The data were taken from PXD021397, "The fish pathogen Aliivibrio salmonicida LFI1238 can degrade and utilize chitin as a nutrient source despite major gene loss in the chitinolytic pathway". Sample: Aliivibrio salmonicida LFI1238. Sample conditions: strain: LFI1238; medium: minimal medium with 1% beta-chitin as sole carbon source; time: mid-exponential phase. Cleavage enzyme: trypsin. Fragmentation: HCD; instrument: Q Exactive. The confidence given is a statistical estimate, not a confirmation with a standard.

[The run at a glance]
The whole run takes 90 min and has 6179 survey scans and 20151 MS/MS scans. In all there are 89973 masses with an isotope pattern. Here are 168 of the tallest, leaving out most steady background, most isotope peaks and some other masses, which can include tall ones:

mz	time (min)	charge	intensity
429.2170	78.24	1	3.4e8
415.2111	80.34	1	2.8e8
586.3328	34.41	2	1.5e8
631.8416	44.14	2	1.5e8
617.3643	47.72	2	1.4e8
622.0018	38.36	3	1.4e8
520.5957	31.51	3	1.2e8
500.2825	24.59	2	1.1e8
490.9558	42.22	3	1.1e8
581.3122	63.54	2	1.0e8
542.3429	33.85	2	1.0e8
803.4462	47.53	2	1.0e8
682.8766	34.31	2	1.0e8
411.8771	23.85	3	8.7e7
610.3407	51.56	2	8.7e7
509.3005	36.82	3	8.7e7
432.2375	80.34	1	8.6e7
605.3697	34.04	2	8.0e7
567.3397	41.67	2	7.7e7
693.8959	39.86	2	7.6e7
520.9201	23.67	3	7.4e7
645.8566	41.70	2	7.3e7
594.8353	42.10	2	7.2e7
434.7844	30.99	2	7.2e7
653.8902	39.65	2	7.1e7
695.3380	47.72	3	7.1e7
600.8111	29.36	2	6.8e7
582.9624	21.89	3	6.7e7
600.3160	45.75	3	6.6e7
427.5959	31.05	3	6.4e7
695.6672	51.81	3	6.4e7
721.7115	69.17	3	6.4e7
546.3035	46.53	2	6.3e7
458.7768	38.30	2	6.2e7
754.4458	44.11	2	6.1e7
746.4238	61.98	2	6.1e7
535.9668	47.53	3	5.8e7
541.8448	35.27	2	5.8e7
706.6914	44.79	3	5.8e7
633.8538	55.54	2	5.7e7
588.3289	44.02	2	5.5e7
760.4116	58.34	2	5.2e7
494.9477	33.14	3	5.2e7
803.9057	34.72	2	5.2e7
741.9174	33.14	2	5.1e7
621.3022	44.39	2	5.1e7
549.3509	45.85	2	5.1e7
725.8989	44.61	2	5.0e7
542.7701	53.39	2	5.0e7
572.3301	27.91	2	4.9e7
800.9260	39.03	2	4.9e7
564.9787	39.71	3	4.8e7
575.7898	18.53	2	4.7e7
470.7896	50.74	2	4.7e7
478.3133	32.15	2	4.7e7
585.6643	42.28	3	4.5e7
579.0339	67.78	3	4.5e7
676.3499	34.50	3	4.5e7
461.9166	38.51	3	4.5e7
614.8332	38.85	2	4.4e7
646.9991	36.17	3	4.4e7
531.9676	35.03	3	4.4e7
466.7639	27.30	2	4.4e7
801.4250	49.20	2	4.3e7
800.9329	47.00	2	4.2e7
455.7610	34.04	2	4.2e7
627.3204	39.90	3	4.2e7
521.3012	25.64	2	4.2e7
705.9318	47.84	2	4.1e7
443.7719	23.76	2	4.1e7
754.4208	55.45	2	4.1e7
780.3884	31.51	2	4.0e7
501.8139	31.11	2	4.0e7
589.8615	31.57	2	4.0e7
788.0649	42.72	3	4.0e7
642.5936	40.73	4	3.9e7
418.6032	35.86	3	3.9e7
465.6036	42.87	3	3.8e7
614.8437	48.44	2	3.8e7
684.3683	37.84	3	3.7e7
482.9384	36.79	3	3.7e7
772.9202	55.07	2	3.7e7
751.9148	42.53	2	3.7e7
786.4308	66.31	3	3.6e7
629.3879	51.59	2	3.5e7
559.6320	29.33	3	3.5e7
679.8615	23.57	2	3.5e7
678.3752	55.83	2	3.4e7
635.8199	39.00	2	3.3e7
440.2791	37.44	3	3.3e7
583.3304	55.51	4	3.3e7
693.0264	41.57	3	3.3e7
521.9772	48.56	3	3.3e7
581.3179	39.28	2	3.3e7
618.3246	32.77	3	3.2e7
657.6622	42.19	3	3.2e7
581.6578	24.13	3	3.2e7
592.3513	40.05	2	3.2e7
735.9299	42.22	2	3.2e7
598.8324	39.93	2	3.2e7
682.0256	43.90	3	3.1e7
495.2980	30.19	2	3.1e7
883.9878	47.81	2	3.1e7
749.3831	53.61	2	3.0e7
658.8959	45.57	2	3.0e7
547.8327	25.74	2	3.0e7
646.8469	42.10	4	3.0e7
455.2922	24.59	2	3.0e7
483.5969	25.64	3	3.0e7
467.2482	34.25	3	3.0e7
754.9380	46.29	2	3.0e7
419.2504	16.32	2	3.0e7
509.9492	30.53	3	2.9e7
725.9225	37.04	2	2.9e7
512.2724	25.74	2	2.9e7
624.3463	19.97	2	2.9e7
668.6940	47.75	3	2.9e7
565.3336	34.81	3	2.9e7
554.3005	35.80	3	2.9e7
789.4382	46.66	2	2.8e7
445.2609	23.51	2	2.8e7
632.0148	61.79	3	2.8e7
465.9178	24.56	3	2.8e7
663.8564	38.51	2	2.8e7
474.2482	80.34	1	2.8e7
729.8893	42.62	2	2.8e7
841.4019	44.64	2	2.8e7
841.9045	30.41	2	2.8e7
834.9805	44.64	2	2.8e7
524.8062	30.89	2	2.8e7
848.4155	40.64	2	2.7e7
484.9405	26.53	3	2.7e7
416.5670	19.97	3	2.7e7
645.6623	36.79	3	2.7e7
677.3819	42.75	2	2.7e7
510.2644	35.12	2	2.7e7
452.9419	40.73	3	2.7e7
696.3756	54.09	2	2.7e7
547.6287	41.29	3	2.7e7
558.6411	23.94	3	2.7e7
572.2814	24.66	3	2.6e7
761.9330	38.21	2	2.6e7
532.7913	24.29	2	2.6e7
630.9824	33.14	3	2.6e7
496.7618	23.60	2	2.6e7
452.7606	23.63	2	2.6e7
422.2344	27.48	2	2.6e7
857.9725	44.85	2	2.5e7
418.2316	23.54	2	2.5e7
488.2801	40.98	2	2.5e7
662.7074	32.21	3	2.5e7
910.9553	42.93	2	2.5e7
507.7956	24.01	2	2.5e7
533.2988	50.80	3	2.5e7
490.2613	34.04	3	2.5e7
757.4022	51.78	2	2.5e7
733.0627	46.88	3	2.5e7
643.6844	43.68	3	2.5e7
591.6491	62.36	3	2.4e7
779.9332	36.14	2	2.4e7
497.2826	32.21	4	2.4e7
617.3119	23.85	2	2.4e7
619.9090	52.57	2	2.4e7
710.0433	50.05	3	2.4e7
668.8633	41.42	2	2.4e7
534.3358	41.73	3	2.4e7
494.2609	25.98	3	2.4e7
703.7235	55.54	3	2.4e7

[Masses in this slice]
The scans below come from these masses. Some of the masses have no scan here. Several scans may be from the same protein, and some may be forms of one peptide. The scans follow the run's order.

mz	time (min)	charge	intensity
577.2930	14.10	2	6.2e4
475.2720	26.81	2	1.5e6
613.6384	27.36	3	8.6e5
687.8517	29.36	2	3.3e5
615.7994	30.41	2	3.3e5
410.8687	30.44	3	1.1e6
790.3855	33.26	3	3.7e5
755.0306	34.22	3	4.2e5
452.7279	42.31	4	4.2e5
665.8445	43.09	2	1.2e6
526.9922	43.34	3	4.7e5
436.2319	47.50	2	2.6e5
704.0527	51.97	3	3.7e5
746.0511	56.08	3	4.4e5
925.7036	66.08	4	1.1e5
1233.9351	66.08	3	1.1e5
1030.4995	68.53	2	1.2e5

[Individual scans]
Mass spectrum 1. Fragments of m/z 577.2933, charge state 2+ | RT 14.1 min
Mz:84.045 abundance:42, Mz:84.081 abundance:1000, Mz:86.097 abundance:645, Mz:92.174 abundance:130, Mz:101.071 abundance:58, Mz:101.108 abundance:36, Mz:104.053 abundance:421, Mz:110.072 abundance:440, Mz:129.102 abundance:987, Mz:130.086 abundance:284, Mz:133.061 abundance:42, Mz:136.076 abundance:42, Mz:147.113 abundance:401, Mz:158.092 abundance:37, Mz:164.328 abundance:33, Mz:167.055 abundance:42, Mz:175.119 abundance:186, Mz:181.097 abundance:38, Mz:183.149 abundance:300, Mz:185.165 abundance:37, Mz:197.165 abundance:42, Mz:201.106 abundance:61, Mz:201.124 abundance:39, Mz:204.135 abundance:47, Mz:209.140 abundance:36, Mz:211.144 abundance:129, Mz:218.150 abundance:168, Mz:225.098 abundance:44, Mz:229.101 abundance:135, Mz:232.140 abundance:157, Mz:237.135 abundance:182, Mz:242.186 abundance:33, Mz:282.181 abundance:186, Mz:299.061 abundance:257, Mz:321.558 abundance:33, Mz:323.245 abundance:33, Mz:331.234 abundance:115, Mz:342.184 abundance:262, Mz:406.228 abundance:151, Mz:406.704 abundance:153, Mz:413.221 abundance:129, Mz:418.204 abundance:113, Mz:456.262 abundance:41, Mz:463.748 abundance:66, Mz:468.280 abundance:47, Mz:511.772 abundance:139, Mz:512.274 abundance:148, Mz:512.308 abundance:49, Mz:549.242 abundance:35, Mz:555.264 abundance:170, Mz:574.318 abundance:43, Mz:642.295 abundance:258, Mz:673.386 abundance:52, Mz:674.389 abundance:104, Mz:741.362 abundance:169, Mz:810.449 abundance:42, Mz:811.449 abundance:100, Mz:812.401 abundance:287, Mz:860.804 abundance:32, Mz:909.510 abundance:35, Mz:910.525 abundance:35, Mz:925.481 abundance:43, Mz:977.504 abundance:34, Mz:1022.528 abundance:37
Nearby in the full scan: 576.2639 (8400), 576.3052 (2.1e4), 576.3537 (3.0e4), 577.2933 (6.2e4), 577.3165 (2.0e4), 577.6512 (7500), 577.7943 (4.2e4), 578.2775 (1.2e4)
Best hit: MPIAVSHGEGR
Certainty: 99%
Identified fragments:
* 84.045 = imm(E-18)
* 86.097 = imm(L/I)
* 104.053 = imm(M)
* 110.072 = imm(H)
* 158.092 = y1-17
* 175.119 = y1
* 201.106 = a2
* 229.101 = b2
* 232.140 = y2
* 282.181 = internal-PIA
* 342.184 = b3
* 406.704 = y8^2
* 413.221 = b4
* 418.204 = y4
* 468.280 = internal-PIAVS
* 511.772 = y10^2
* 512.274 = y10^2 iso1
* 555.264 = y5
* 642.295 = y6
* 741.362 = y7
* 812.401 = y8
* 925.481 = y9
* 1022.528 = y10
Further peaks fit a co-eluting peptide: KLVHVQDIAK (2+), giving y1 147.113, y2 218.150, b2 242.186, y3 331.234, y5 574.318, y6 673.386, y7 810.449, y8 909.510

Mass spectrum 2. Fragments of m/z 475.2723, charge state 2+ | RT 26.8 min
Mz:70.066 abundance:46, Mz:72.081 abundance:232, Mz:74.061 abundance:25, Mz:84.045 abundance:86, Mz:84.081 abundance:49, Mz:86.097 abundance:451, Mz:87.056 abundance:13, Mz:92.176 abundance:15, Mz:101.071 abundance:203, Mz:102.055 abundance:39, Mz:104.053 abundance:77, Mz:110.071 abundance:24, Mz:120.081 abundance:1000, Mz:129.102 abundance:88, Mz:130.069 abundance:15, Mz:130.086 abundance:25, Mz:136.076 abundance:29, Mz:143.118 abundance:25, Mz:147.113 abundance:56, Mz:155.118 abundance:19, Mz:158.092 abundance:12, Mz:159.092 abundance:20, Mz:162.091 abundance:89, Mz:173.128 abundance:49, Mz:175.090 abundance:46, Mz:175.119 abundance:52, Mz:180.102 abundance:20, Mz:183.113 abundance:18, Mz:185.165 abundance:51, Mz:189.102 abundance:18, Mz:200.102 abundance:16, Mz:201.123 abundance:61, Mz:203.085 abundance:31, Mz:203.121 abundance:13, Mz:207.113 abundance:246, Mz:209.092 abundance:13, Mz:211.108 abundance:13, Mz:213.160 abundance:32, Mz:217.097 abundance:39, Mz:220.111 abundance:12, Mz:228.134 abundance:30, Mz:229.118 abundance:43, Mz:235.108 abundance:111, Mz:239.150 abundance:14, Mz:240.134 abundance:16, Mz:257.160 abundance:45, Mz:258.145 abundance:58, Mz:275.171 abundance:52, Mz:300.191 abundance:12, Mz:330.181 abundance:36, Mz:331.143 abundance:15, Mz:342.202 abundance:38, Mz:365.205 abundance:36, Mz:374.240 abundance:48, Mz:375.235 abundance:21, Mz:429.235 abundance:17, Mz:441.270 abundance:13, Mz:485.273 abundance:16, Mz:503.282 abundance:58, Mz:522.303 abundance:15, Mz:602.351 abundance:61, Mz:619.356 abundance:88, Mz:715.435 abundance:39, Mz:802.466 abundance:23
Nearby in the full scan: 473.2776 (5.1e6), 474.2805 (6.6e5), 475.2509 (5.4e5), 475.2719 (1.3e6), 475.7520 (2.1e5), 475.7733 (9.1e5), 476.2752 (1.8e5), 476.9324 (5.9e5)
Best hit: FSLVEVQK
Certainty: 99%
Identified fragments:
* 72.081 = imm(V)
* 84.045 = imm(E-18)
* 84.081 = imm(K-17)
* 86.097 = imm(L/I)
* 101.071 = imm(Q)
* 102.055 = imm(E)
* 120.081 = imm(F)
* 129.102 = y1-18
* 130.086 = y1-17
* 147.113 = y1
* 173.128 = internal-SL-28
* 183.113 = internal-SL-18
* 185.165 = internal-LV-28
* 201.123 = internal-SL
* 207.113 = a2
* 211.108 = internal-VE-18
* 213.160 = internal-LV
* 217.097 = b2-18
* 228.134 = internal-VQ
* 229.118 = internal-VE
* 235.108 = b2
* 257.160 = y2-18
* 258.145 = y2-17
* 275.171 = y2
* 300.191 = internal-SLV
* 330.181 = b3-18
* 342.202 = internal-LVE
* 374.240 = y3
* 429.235 = internal-SLVE
* 441.270 = internal-LVEV
* 485.273 = y4-18
* 503.282 = y4
* 602.351 = y5
* 715.435 = y6
* 802.466 = y7
Further peaks fit a co-eluting peptide: MAQPFSLR (2+), giving y1 175.119, b2 203.085, b3 331.143, y3 375.235, y4 522.303, y5 619.356

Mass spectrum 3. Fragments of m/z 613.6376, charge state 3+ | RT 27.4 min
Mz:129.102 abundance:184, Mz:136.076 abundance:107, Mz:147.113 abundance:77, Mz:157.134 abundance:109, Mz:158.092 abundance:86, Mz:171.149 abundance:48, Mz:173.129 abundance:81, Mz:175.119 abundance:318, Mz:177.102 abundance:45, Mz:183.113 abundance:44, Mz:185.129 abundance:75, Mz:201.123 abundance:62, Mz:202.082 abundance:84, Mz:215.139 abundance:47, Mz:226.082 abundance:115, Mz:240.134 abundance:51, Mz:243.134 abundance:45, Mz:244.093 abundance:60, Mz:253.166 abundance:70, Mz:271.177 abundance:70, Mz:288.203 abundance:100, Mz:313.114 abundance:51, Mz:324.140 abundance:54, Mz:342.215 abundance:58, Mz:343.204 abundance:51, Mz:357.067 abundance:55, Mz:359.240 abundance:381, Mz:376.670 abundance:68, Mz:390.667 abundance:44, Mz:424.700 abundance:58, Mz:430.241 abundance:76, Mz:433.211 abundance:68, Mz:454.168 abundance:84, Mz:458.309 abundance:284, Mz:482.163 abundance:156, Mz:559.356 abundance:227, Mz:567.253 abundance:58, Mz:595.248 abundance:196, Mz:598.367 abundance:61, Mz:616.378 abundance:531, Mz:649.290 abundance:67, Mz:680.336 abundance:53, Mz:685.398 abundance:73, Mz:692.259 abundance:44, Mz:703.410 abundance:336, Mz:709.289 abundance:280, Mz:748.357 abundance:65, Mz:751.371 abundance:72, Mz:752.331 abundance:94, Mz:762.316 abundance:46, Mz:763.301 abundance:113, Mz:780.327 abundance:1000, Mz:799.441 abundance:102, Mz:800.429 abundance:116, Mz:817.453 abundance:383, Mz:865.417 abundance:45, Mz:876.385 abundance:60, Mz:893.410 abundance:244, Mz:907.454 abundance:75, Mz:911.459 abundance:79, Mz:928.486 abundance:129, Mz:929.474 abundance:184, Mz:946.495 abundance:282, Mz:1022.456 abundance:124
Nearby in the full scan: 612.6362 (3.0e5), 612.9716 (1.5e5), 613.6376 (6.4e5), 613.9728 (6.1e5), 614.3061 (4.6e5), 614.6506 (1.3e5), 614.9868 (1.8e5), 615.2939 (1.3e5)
Best hit: DNDHLNAIENSGTVALR
Certainty: 99%
Identified fragments:
* 157.134 = internal-AI-28
* 158.092 = y1-17
* 173.129 = internal-TV-28
* 175.119 = y1
* 183.113 = internal-TV-18
* 185.129 = internal-AI
* 201.123 = internal-TV
* 202.082 = a2
* 215.139 = internal-IE-28
* 226.082 = internal-EN-18
* 243.134 = internal-IE
* 244.093 = internal-EN
* 271.177 = y2-17
* 288.203 = y2
* 342.215 = y3-17
* 343.204 = y7-18^2
* 359.240 = y3
* 390.667 = b7^2
* 454.168 = a4
* 458.309 = y4
* 482.163 = b4
* 559.356 = y5
* 567.253 = a5
* 595.248 = b5
* 598.367 = y6-18
* 616.378 = y6
* 685.398 = y7-18
* 692.259 = b6-17
* 703.410 = y7
* 709.289 = b6
* 752.331 = a7
* 762.316 = b7-18
* 763.301 = b7-17
* 780.327 = b7
* 799.441 = y8-18
* 800.429 = y8-17
* 817.453 = y8
* 865.417 = a8
* 876.385 = b8-17
* 893.410 = b8
* 928.486 = y9-18
* 929.474 = y9-17
* 946.495 = y9
* 1022.456 = b9

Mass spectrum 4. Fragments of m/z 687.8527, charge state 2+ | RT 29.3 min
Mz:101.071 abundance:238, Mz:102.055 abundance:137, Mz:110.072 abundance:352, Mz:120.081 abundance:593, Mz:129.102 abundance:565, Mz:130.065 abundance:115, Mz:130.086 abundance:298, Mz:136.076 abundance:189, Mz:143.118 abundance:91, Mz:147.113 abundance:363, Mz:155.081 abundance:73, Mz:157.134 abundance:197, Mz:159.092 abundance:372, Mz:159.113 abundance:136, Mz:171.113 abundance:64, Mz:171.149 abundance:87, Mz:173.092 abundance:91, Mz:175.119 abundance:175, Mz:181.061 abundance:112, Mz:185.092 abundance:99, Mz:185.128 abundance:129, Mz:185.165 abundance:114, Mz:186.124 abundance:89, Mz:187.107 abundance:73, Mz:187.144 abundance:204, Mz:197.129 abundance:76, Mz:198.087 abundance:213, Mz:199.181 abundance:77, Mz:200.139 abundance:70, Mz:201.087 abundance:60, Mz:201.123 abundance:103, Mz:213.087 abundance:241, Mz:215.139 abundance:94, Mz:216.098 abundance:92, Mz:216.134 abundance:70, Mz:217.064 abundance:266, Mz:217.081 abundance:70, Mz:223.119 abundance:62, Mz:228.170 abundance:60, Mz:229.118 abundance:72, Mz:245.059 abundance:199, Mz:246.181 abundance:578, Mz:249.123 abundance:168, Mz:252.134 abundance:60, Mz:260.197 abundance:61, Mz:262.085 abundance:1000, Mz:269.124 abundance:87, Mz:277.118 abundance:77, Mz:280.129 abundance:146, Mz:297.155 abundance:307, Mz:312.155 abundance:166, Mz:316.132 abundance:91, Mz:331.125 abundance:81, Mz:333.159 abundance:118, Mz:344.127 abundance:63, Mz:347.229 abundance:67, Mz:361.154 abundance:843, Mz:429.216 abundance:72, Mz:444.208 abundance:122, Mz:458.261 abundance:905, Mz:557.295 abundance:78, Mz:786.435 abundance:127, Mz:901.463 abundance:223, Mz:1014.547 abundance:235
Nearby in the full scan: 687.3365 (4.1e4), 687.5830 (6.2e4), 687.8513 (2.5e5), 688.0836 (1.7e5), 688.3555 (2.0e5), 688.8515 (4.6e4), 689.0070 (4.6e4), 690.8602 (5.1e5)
Best hit: M(ox)NVIDTNIPDVK
Certainty: 99%
Identified fragments:
* 129.102 = y1-18
* 130.086 = y1-17
* 147.113 = y1
* 198.087 = b2-64
* 228.170 = y2-18
* 245.059 = b2-17
* 246.181 = y2
* 262.085 = b2
* 297.155 = b3-64
* 312.155 = internal-PDV
* 331.125 = internal-DTN
* 333.159 = a3
* 344.127 = b3-17
* 361.154 = b3
* 444.208 = internal-IDTN
* 458.261 = y4
* 786.435 = y7
* 901.463 = y8
* 1014.547 = y9

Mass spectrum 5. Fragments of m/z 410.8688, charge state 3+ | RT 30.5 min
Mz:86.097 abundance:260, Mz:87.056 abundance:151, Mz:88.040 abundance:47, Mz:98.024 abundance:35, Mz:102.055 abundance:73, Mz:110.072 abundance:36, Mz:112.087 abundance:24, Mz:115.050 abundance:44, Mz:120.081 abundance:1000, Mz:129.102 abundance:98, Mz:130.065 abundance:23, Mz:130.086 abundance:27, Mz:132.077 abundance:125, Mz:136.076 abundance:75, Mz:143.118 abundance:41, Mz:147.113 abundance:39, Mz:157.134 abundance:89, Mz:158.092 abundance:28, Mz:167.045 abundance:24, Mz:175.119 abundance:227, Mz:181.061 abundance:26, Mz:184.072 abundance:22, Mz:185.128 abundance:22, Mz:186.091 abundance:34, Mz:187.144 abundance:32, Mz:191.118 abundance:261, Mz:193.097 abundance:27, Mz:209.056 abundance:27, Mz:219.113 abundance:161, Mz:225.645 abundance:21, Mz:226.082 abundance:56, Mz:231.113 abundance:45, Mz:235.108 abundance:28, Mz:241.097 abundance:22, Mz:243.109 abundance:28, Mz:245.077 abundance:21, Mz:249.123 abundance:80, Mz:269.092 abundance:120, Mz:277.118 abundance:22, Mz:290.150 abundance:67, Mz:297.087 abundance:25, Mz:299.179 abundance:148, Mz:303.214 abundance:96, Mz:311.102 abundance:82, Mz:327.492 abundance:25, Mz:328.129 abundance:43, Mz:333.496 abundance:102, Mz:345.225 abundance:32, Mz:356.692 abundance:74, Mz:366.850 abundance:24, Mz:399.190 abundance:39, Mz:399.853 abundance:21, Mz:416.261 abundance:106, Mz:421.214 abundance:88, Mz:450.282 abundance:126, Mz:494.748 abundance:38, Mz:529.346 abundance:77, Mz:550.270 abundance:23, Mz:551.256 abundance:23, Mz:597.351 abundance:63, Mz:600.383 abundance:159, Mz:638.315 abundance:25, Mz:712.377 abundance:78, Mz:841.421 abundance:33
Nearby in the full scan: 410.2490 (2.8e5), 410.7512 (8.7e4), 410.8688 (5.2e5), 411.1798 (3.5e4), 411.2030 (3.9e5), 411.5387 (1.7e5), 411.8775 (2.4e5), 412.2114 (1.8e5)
Best hit: NQFEDFFKR
Certainty: 99%
Identified fragments:
* 87.056 = a1
* 88.040 = imm(D)
* 102.055 = imm(E)
* 112.087 = imm(R-17)
* 120.081 = imm(F)
* 158.092 = y1-17
* 175.119 = y1
* 225.645 = y3^2
* 226.082 = b2-17
* 243.109 = b2
* 245.077 = internal-ED
* 249.123 = internal-FE-28
* 277.118 = internal-FE
* 299.179 = y4^2
* 303.214 = y2
* 356.692 = y5^2
* 421.214 = y6^2
* 450.282 = y3
* 494.748 = y7^2
* 597.351 = y4
* 712.377 = y5
* 841.421 = y6
Further peaks fit a co-eluting peptide: AFALAGLR (2+), giving b2 219.113, b3 290.150, y3 345.225, y4 416.261, y5 529.346, y6 600.383

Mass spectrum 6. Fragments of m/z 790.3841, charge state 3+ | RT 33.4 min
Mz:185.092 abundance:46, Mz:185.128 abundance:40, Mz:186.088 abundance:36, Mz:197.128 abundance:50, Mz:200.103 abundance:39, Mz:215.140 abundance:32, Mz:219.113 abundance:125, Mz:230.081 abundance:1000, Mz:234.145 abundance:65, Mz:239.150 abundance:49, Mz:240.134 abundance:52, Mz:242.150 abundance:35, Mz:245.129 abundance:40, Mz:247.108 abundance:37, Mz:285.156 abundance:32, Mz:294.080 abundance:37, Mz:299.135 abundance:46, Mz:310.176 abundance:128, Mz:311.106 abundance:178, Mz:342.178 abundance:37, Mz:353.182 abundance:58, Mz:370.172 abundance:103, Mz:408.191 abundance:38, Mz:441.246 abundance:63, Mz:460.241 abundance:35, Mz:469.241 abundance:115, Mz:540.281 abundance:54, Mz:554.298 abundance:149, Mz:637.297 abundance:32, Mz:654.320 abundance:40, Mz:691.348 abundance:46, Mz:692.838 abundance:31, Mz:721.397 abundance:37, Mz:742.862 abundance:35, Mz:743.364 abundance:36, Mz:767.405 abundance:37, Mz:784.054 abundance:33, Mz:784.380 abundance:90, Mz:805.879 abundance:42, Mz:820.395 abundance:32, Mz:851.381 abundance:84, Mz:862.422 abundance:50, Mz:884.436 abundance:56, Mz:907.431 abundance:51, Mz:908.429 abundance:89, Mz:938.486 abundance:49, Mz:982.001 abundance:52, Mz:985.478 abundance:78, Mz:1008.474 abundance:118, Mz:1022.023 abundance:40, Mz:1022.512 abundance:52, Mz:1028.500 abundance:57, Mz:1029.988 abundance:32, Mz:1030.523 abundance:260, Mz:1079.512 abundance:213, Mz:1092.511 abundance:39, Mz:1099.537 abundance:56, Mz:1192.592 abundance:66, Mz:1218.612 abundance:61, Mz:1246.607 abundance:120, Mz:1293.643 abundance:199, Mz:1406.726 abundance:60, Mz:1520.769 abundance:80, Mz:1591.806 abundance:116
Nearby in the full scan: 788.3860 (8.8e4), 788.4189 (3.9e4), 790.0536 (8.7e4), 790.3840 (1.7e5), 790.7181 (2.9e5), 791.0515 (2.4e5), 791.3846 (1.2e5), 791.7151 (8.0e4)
Best hit: unknown

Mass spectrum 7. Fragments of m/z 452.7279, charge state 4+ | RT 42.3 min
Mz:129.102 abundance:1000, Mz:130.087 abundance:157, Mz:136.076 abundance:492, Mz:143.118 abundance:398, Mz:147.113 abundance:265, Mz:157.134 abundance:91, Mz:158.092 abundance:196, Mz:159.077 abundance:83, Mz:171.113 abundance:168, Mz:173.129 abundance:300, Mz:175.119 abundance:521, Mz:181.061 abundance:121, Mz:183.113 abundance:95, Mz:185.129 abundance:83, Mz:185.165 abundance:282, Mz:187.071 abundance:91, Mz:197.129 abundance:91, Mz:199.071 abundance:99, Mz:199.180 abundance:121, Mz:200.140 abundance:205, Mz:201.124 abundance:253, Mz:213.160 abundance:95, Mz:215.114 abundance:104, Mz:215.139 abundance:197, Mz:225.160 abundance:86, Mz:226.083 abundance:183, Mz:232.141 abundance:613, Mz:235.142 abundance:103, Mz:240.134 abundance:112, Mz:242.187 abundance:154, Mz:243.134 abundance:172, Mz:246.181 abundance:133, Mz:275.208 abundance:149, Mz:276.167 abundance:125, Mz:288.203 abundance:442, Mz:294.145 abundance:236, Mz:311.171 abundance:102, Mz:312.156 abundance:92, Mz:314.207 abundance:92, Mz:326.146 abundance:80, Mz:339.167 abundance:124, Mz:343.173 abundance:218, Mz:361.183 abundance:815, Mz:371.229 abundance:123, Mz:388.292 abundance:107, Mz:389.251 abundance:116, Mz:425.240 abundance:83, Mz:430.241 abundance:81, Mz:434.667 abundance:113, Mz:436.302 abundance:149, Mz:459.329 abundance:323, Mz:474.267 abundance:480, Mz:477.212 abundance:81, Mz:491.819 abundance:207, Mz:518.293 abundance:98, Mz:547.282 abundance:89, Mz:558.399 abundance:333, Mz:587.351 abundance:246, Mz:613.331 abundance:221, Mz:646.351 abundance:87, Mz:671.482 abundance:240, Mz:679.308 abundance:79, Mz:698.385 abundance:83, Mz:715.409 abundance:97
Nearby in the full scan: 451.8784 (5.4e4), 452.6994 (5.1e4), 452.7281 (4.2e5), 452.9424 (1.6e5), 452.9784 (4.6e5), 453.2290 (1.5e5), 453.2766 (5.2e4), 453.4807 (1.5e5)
Best hit: unknown

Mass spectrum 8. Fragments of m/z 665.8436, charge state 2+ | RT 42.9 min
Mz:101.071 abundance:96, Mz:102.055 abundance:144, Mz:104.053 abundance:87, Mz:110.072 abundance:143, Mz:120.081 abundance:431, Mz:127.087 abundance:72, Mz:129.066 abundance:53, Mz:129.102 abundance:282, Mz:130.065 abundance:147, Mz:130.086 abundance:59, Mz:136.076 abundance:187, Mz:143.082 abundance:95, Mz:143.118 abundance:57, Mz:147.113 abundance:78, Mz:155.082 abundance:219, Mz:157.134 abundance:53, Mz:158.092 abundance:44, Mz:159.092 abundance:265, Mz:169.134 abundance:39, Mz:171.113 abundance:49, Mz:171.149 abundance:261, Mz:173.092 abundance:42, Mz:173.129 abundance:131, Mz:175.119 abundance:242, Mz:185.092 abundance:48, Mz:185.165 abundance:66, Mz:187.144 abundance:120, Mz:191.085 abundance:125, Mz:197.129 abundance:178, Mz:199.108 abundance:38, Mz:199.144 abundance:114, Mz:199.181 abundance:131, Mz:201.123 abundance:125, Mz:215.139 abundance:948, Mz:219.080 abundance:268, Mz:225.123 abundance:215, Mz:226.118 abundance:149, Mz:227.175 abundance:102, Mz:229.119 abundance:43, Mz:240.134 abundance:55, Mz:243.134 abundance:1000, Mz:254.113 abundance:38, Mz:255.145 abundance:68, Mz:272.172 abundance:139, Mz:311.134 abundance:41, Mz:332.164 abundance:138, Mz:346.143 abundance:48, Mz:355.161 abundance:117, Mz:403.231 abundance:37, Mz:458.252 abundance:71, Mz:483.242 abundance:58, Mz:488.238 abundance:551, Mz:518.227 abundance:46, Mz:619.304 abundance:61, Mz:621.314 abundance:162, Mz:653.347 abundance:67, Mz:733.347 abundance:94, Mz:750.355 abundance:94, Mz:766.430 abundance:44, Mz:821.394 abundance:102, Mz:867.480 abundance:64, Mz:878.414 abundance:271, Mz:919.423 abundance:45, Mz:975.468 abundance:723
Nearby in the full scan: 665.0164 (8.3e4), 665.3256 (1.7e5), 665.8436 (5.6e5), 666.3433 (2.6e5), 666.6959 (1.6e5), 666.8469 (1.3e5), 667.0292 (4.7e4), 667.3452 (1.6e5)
Best hit: ELIPGAEYWPR
Certainty: 99%
Identified fragments:
* 101.071 = internal-GA-28
* 102.055 = a1
* 127.087 = internal-PG-28
* 129.066 = internal-GA
* 136.076 = imm(Y)
* 155.082 = internal-PG
* 158.092 = y1-17
* 159.092 = imm(W)
* 175.119 = y1
* 199.181 = internal-LI-28
* 215.139 = a2
* 225.123 = b2-18
* 226.118 = internal-PGA
* 227.175 = internal-LI
* 243.134 = b2
* 255.145 = y2-17
* 272.172 = y2
* 355.161 = internal-PGAE
* 458.252 = y3
* 488.238 = y8^2
* 518.227 = internal-PGAEY
* 621.314 = y4
* 750.355 = y5
* 821.394 = y6
* 878.414 = y7
* 975.468 = y8
Further peaks fit a co-eluting peptide: SMIIPTM(ox)INLTIAVHNGR (3+), giving b2 219.080, b3 332.164, y4 483.242, y6 653.347, y7 766.430, y8 867.480

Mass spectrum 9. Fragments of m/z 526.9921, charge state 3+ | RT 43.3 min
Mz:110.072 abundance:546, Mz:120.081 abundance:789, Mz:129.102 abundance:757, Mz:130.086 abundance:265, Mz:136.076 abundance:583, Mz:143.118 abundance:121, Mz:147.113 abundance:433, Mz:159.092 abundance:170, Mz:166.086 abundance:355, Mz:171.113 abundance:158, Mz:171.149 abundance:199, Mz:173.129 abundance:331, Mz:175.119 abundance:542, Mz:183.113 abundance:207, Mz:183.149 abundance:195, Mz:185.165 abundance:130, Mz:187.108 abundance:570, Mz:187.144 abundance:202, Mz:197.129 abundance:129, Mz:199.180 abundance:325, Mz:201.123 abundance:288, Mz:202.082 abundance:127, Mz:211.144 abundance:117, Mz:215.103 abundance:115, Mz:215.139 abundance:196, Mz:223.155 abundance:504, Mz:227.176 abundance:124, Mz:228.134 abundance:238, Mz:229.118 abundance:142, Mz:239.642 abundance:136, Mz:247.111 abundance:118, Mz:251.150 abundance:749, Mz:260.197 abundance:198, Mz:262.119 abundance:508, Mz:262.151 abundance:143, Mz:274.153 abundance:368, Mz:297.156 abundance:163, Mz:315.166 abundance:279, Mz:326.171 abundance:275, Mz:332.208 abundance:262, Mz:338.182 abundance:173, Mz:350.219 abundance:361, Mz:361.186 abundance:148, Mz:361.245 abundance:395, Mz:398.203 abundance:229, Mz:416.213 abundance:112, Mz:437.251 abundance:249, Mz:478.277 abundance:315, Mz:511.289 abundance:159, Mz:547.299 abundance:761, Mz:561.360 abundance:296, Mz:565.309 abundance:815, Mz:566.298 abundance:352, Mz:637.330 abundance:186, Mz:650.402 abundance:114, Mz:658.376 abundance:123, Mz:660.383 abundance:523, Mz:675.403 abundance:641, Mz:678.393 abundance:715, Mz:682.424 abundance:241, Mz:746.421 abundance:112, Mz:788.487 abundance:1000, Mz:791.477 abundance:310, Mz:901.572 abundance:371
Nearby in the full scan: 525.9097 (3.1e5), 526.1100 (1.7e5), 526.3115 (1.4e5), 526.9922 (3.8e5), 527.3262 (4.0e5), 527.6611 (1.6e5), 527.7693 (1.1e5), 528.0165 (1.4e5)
Best hit: HIVQSLILNSLTLK
Certainty: 99%
Identified fragments:
* 110.072 = imm(H)
* 129.102 = y1-18
* 130.086 = y1-17
* 147.113 = y1
* 173.129 = internal-SL-28
* 183.113 = internal-SL-18
* 187.144 = internal-LT-28
* 197.129 = internal-LT-18
* 199.180 = internal-LI-28
* 201.123 = internal-SL
* 202.082 = internal-NS
* 215.139 = internal-LT
* 223.155 = a2
* 227.176 = internal-LI
* 228.134 = internal-VQ
* 239.642 = b4^2
* 251.150 = b2
* 260.197 = y2
* 274.153 = b5-18^2
* 297.156 = internal-VQS-18
* 315.166 = internal-VQS
* 332.208 = b3-18
* 350.219 = b3
* 361.245 = y3
* 416.213 = internal-NSLT
* 478.277 = b4
* 547.299 = b5-18
* 561.360 = y5
* 565.309 = b5
* 650.402 = a6
* 658.376 = y6-17
* 660.383 = b12^2
* 675.403 = y6
* 678.393 = b6
* 788.487 = y7
* 791.477 = b7
* 901.572 = y8

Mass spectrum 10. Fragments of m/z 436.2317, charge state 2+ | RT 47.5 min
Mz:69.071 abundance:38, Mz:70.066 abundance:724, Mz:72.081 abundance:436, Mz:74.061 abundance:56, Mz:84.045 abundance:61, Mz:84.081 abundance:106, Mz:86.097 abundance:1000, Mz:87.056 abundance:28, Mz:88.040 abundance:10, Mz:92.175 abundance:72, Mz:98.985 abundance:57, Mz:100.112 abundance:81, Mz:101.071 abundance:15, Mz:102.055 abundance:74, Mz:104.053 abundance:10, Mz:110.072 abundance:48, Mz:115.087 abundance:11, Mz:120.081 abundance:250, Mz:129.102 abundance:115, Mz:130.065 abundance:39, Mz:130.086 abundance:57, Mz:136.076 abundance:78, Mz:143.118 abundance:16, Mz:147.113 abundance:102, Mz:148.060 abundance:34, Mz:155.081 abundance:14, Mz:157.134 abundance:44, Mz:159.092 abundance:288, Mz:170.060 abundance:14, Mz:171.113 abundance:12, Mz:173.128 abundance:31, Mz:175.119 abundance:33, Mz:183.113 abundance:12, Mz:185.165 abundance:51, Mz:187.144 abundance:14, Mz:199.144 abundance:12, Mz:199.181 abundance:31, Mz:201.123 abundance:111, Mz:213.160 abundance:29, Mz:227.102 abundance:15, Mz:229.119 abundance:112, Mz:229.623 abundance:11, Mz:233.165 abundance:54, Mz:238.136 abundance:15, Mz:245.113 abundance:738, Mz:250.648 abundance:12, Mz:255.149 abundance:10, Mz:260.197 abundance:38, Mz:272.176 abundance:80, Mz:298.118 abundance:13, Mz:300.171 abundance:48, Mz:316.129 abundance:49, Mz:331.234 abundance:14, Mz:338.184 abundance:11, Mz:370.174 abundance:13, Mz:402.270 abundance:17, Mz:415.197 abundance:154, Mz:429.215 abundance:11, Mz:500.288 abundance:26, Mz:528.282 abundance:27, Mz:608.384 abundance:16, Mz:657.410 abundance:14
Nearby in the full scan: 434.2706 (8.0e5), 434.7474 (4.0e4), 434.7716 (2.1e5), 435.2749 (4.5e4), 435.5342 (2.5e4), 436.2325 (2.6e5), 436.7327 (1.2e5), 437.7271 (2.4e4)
Best hit: VEWIVPE
Certainty: 95%
Identified fragments:
* 70.066 = imm(P)
* 72.081 = imm(V)
* 84.045 = imm(E-18)
* 86.097 = imm(L/I)
* 102.055 = imm(E)
* 148.060 = y1
* 159.092 = imm(W)
* 185.165 = internal-IV-28
* 201.123 = a2
* 213.160 = internal-IV
* 227.102 = y2-18
* 229.119 = b2
* 245.113 = y2
* 272.176 = internal-WI-28
* 298.118 = internal-EW-18
* 300.171 = internal-WI
* 316.129 = internal-EW
* 415.197 = b3
* 429.215 = internal-EWI
* 500.288 = a4
* 528.282 = b4

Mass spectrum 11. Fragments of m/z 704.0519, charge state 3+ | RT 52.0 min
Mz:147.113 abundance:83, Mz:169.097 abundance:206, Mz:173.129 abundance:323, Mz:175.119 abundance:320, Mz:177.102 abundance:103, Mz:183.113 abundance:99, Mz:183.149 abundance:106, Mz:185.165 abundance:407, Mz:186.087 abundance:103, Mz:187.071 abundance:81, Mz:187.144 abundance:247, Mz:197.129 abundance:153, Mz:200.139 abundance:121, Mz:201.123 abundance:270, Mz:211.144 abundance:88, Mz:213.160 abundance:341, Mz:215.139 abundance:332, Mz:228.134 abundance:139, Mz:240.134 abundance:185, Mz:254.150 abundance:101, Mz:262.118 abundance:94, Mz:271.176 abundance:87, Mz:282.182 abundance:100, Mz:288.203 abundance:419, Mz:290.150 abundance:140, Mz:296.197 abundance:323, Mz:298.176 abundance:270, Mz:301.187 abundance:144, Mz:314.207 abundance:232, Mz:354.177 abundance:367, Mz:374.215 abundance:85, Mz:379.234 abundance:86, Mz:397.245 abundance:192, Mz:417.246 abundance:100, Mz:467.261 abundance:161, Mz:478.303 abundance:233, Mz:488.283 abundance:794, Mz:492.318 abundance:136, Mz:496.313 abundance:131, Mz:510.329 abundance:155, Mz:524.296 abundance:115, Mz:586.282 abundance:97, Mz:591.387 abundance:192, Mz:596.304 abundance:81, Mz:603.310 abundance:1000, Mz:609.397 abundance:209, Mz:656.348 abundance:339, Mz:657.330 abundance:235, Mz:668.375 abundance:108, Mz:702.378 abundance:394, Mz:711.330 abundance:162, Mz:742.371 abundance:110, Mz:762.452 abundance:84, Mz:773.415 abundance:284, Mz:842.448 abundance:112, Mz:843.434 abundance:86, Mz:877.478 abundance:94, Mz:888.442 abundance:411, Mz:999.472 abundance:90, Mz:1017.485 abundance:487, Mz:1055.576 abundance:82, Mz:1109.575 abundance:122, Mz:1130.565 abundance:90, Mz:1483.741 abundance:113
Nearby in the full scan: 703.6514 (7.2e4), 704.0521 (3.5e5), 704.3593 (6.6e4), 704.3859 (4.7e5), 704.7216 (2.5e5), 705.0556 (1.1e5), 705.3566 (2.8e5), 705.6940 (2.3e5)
Best hit: none found

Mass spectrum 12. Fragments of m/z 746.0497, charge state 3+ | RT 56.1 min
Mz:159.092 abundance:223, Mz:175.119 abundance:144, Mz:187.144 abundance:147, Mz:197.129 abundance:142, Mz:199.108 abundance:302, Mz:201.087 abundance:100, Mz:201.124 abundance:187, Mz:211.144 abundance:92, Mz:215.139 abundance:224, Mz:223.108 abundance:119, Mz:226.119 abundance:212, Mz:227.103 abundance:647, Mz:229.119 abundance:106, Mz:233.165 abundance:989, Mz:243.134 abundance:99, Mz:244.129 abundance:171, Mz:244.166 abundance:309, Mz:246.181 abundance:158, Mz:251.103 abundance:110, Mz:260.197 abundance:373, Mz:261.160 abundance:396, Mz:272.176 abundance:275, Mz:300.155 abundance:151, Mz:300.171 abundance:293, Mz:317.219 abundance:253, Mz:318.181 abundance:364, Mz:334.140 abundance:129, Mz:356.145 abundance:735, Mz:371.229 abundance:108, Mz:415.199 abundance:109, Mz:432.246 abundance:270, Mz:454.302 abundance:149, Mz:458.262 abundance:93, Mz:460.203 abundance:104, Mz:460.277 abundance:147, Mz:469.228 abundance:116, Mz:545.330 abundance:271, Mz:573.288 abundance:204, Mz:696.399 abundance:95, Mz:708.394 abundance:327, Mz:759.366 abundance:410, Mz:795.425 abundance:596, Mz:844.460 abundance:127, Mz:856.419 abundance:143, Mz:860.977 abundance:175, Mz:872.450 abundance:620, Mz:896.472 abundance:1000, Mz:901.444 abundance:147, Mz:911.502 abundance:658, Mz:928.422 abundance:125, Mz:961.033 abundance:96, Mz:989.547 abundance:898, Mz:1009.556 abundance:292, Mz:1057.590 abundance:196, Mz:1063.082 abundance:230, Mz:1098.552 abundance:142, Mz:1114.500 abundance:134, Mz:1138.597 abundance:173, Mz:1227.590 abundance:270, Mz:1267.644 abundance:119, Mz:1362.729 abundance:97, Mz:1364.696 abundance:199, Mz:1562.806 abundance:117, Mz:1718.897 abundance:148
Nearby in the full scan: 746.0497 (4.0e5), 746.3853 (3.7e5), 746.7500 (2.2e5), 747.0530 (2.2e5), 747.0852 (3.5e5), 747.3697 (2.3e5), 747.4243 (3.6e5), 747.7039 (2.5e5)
Best hit: IWDKTDIPEEITSYLDAVK
Certainty: 99%
Identified fragments:
* 159.092 = imm(W)
* 246.181 = y2
* 272.176 = a2
* 300.155 = internal-LDA
* 300.171 = b2
* 317.219 = y3
* 356.145 = internal-PEE
* 415.199 = b3
* 432.246 = y4
* 458.262 = internal-KTDI
* 460.203 = internal-DKTD
* 469.228 = internal-IPEE
* 545.330 = y5
* 708.394 = y6
* 759.366 = b6
* 795.425 = y7
* 844.460 = a7
* 872.450 = b7
* 896.472 = y8
* 1009.556 = y9
* 1098.552 = b9
* 1138.597 = y10
* 1227.590 = b10
* 1267.644 = y11
* 1364.696 = y12

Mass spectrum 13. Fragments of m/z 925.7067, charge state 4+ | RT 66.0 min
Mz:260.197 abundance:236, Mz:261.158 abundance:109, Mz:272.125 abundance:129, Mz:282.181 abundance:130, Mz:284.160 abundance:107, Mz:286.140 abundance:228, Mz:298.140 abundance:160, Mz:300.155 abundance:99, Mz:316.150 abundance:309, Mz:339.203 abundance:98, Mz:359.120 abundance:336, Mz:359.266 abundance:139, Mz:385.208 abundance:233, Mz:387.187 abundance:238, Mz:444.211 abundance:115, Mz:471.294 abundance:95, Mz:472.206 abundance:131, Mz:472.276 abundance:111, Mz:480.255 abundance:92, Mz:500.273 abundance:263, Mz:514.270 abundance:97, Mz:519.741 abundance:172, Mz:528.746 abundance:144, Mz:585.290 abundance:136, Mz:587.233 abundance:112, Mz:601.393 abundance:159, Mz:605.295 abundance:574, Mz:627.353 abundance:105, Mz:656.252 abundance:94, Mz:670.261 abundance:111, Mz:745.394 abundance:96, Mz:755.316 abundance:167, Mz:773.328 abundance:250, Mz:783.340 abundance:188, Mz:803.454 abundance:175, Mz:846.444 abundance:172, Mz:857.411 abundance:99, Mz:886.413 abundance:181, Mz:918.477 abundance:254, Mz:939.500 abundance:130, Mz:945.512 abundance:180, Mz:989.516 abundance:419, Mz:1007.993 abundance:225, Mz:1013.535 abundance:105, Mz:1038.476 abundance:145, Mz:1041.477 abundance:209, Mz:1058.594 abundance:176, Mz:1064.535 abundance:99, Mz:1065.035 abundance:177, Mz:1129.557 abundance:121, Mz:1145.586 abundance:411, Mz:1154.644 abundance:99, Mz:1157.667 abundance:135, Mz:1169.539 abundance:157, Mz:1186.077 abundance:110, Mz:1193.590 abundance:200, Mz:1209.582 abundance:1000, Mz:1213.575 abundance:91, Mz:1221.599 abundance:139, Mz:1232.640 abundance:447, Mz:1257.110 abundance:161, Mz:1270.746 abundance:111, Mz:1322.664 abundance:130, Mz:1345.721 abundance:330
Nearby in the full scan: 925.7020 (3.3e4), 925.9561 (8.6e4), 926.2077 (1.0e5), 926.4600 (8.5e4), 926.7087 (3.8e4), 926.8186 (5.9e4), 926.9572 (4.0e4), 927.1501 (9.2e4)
Best hit: NEDLDSVLSTLAANELGEC(cam)SHVIGSVADSDELVIK
Certainty: 99%
Identified fragments:
* 260.197 = y2
* 286.140 = internal-VAD
* 298.140 = internal-LDS-18
* 300.155 = internal-ELG
* 316.150 = internal-LDS
* 359.120 = b3
* 359.266 = y3
* 444.211 = a4
* 472.206 = b4
* 587.233 = b5
* 601.393 = y5
* 656.252 = b6-18
* 755.316 = b7-18
* 773.328 = b7
* 803.454 = y7
* 886.413 = b8
* 918.477 = y8
* 989.516 = y9
* 1007.993 = y19^2
* 1064.535 = y20^2
* 1065.035 = y20^2 iso1
* 1169.539 = b22-17^2
* 1186.077 = y22^2
* 1221.599 = y23^2
* 1232.640 = y12
* 1257.110 = y24^2
* 1345.721 = y13

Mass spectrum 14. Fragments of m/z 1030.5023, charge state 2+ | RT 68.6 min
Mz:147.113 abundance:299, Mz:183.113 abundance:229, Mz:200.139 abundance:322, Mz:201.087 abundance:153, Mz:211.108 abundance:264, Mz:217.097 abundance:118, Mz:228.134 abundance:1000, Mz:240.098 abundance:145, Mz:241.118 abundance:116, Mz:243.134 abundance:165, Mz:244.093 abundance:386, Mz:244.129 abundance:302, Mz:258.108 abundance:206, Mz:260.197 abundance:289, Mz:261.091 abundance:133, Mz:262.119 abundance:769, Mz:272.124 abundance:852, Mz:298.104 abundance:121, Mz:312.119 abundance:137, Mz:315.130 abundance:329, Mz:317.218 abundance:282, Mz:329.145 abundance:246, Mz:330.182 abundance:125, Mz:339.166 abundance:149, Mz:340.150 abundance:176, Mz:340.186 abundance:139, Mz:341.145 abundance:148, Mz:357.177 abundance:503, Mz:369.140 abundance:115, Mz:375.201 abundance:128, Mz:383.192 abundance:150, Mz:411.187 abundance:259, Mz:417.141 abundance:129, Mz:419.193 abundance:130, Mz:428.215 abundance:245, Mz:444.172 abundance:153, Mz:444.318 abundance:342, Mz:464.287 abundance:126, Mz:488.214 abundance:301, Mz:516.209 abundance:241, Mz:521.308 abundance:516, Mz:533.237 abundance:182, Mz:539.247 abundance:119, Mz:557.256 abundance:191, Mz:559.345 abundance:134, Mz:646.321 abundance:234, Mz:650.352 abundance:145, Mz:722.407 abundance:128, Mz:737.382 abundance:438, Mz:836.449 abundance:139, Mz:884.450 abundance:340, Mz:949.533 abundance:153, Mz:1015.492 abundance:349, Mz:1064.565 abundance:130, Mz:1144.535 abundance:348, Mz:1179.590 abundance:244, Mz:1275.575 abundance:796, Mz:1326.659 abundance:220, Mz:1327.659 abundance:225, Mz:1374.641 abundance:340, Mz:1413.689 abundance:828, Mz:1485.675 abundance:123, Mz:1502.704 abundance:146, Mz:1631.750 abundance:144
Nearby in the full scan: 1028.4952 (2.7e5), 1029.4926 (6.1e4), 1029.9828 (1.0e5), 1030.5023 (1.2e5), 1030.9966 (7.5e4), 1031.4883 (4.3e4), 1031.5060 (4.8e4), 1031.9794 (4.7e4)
Best hit: unassigned
Several fragments fit a peptide of similar m/z: LNEAEQVMEMFSEGFGLK (2+), giving y1 147.113, b2 228.134, y2 260.197, y3 317.218, b3 357.177, b4 428.215, y4 464.287, y5 521.308, b5 557.256, y6 650.352, y7 737.382, y8 884.450, y9 1015.492, y10 1144.535, y11 1275.575, y12 1374.641, y13 1502.704, y14 1631.750

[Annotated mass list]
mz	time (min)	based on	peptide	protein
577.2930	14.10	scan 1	MPIAVSHGEGR	purL
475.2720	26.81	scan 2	FSLVEVQK	purL
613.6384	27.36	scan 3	DNDHLNAIENSGTVALR	purL
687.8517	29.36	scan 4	M(ox)NVIDTNIPDVK	rmlC
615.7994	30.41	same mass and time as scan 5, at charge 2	NQFEDFFKR	purL
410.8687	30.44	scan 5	NQFEDFFKR	purL
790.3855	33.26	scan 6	unknown	-
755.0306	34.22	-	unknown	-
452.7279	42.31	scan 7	unknown	-
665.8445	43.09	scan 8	ELIPGAEYWPR	purL
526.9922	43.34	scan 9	HIVQSLILNSLTLK	rlmJ
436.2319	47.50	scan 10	VEWIVPE	rlmJ
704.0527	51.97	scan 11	unknown	-
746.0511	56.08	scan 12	IWDKTDIPEEITSYLDAVK	rlmJ
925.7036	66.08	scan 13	NEDLDSVLSTLAANELGEC(cam)SHVIGSVADSDELVIK	purL
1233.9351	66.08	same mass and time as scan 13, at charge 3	NEDLDSVLSTLAANELGEC(cam)SHVIGSVADSDELVIK	purL
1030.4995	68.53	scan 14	unknown	-

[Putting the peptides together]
- Scans 1, 2, 3, 5, 8 and 13: 6 peptides of Phosphoribosylformylglycinamidine synthase (purL, B6EH08). These scans cover residues 942-976, 1132-1140, 1160-1170, 1183-1190, 1204-1214 and 1219-1235 of its 1309 residues.
- Scans 9, 10 and 12: 3 peptides of Ribosomal RNA large subunit methyltransferase J (rlmJ, B6EP80). These scans cover residues 19-32, 68-86 and 273-279 of its 279 residues.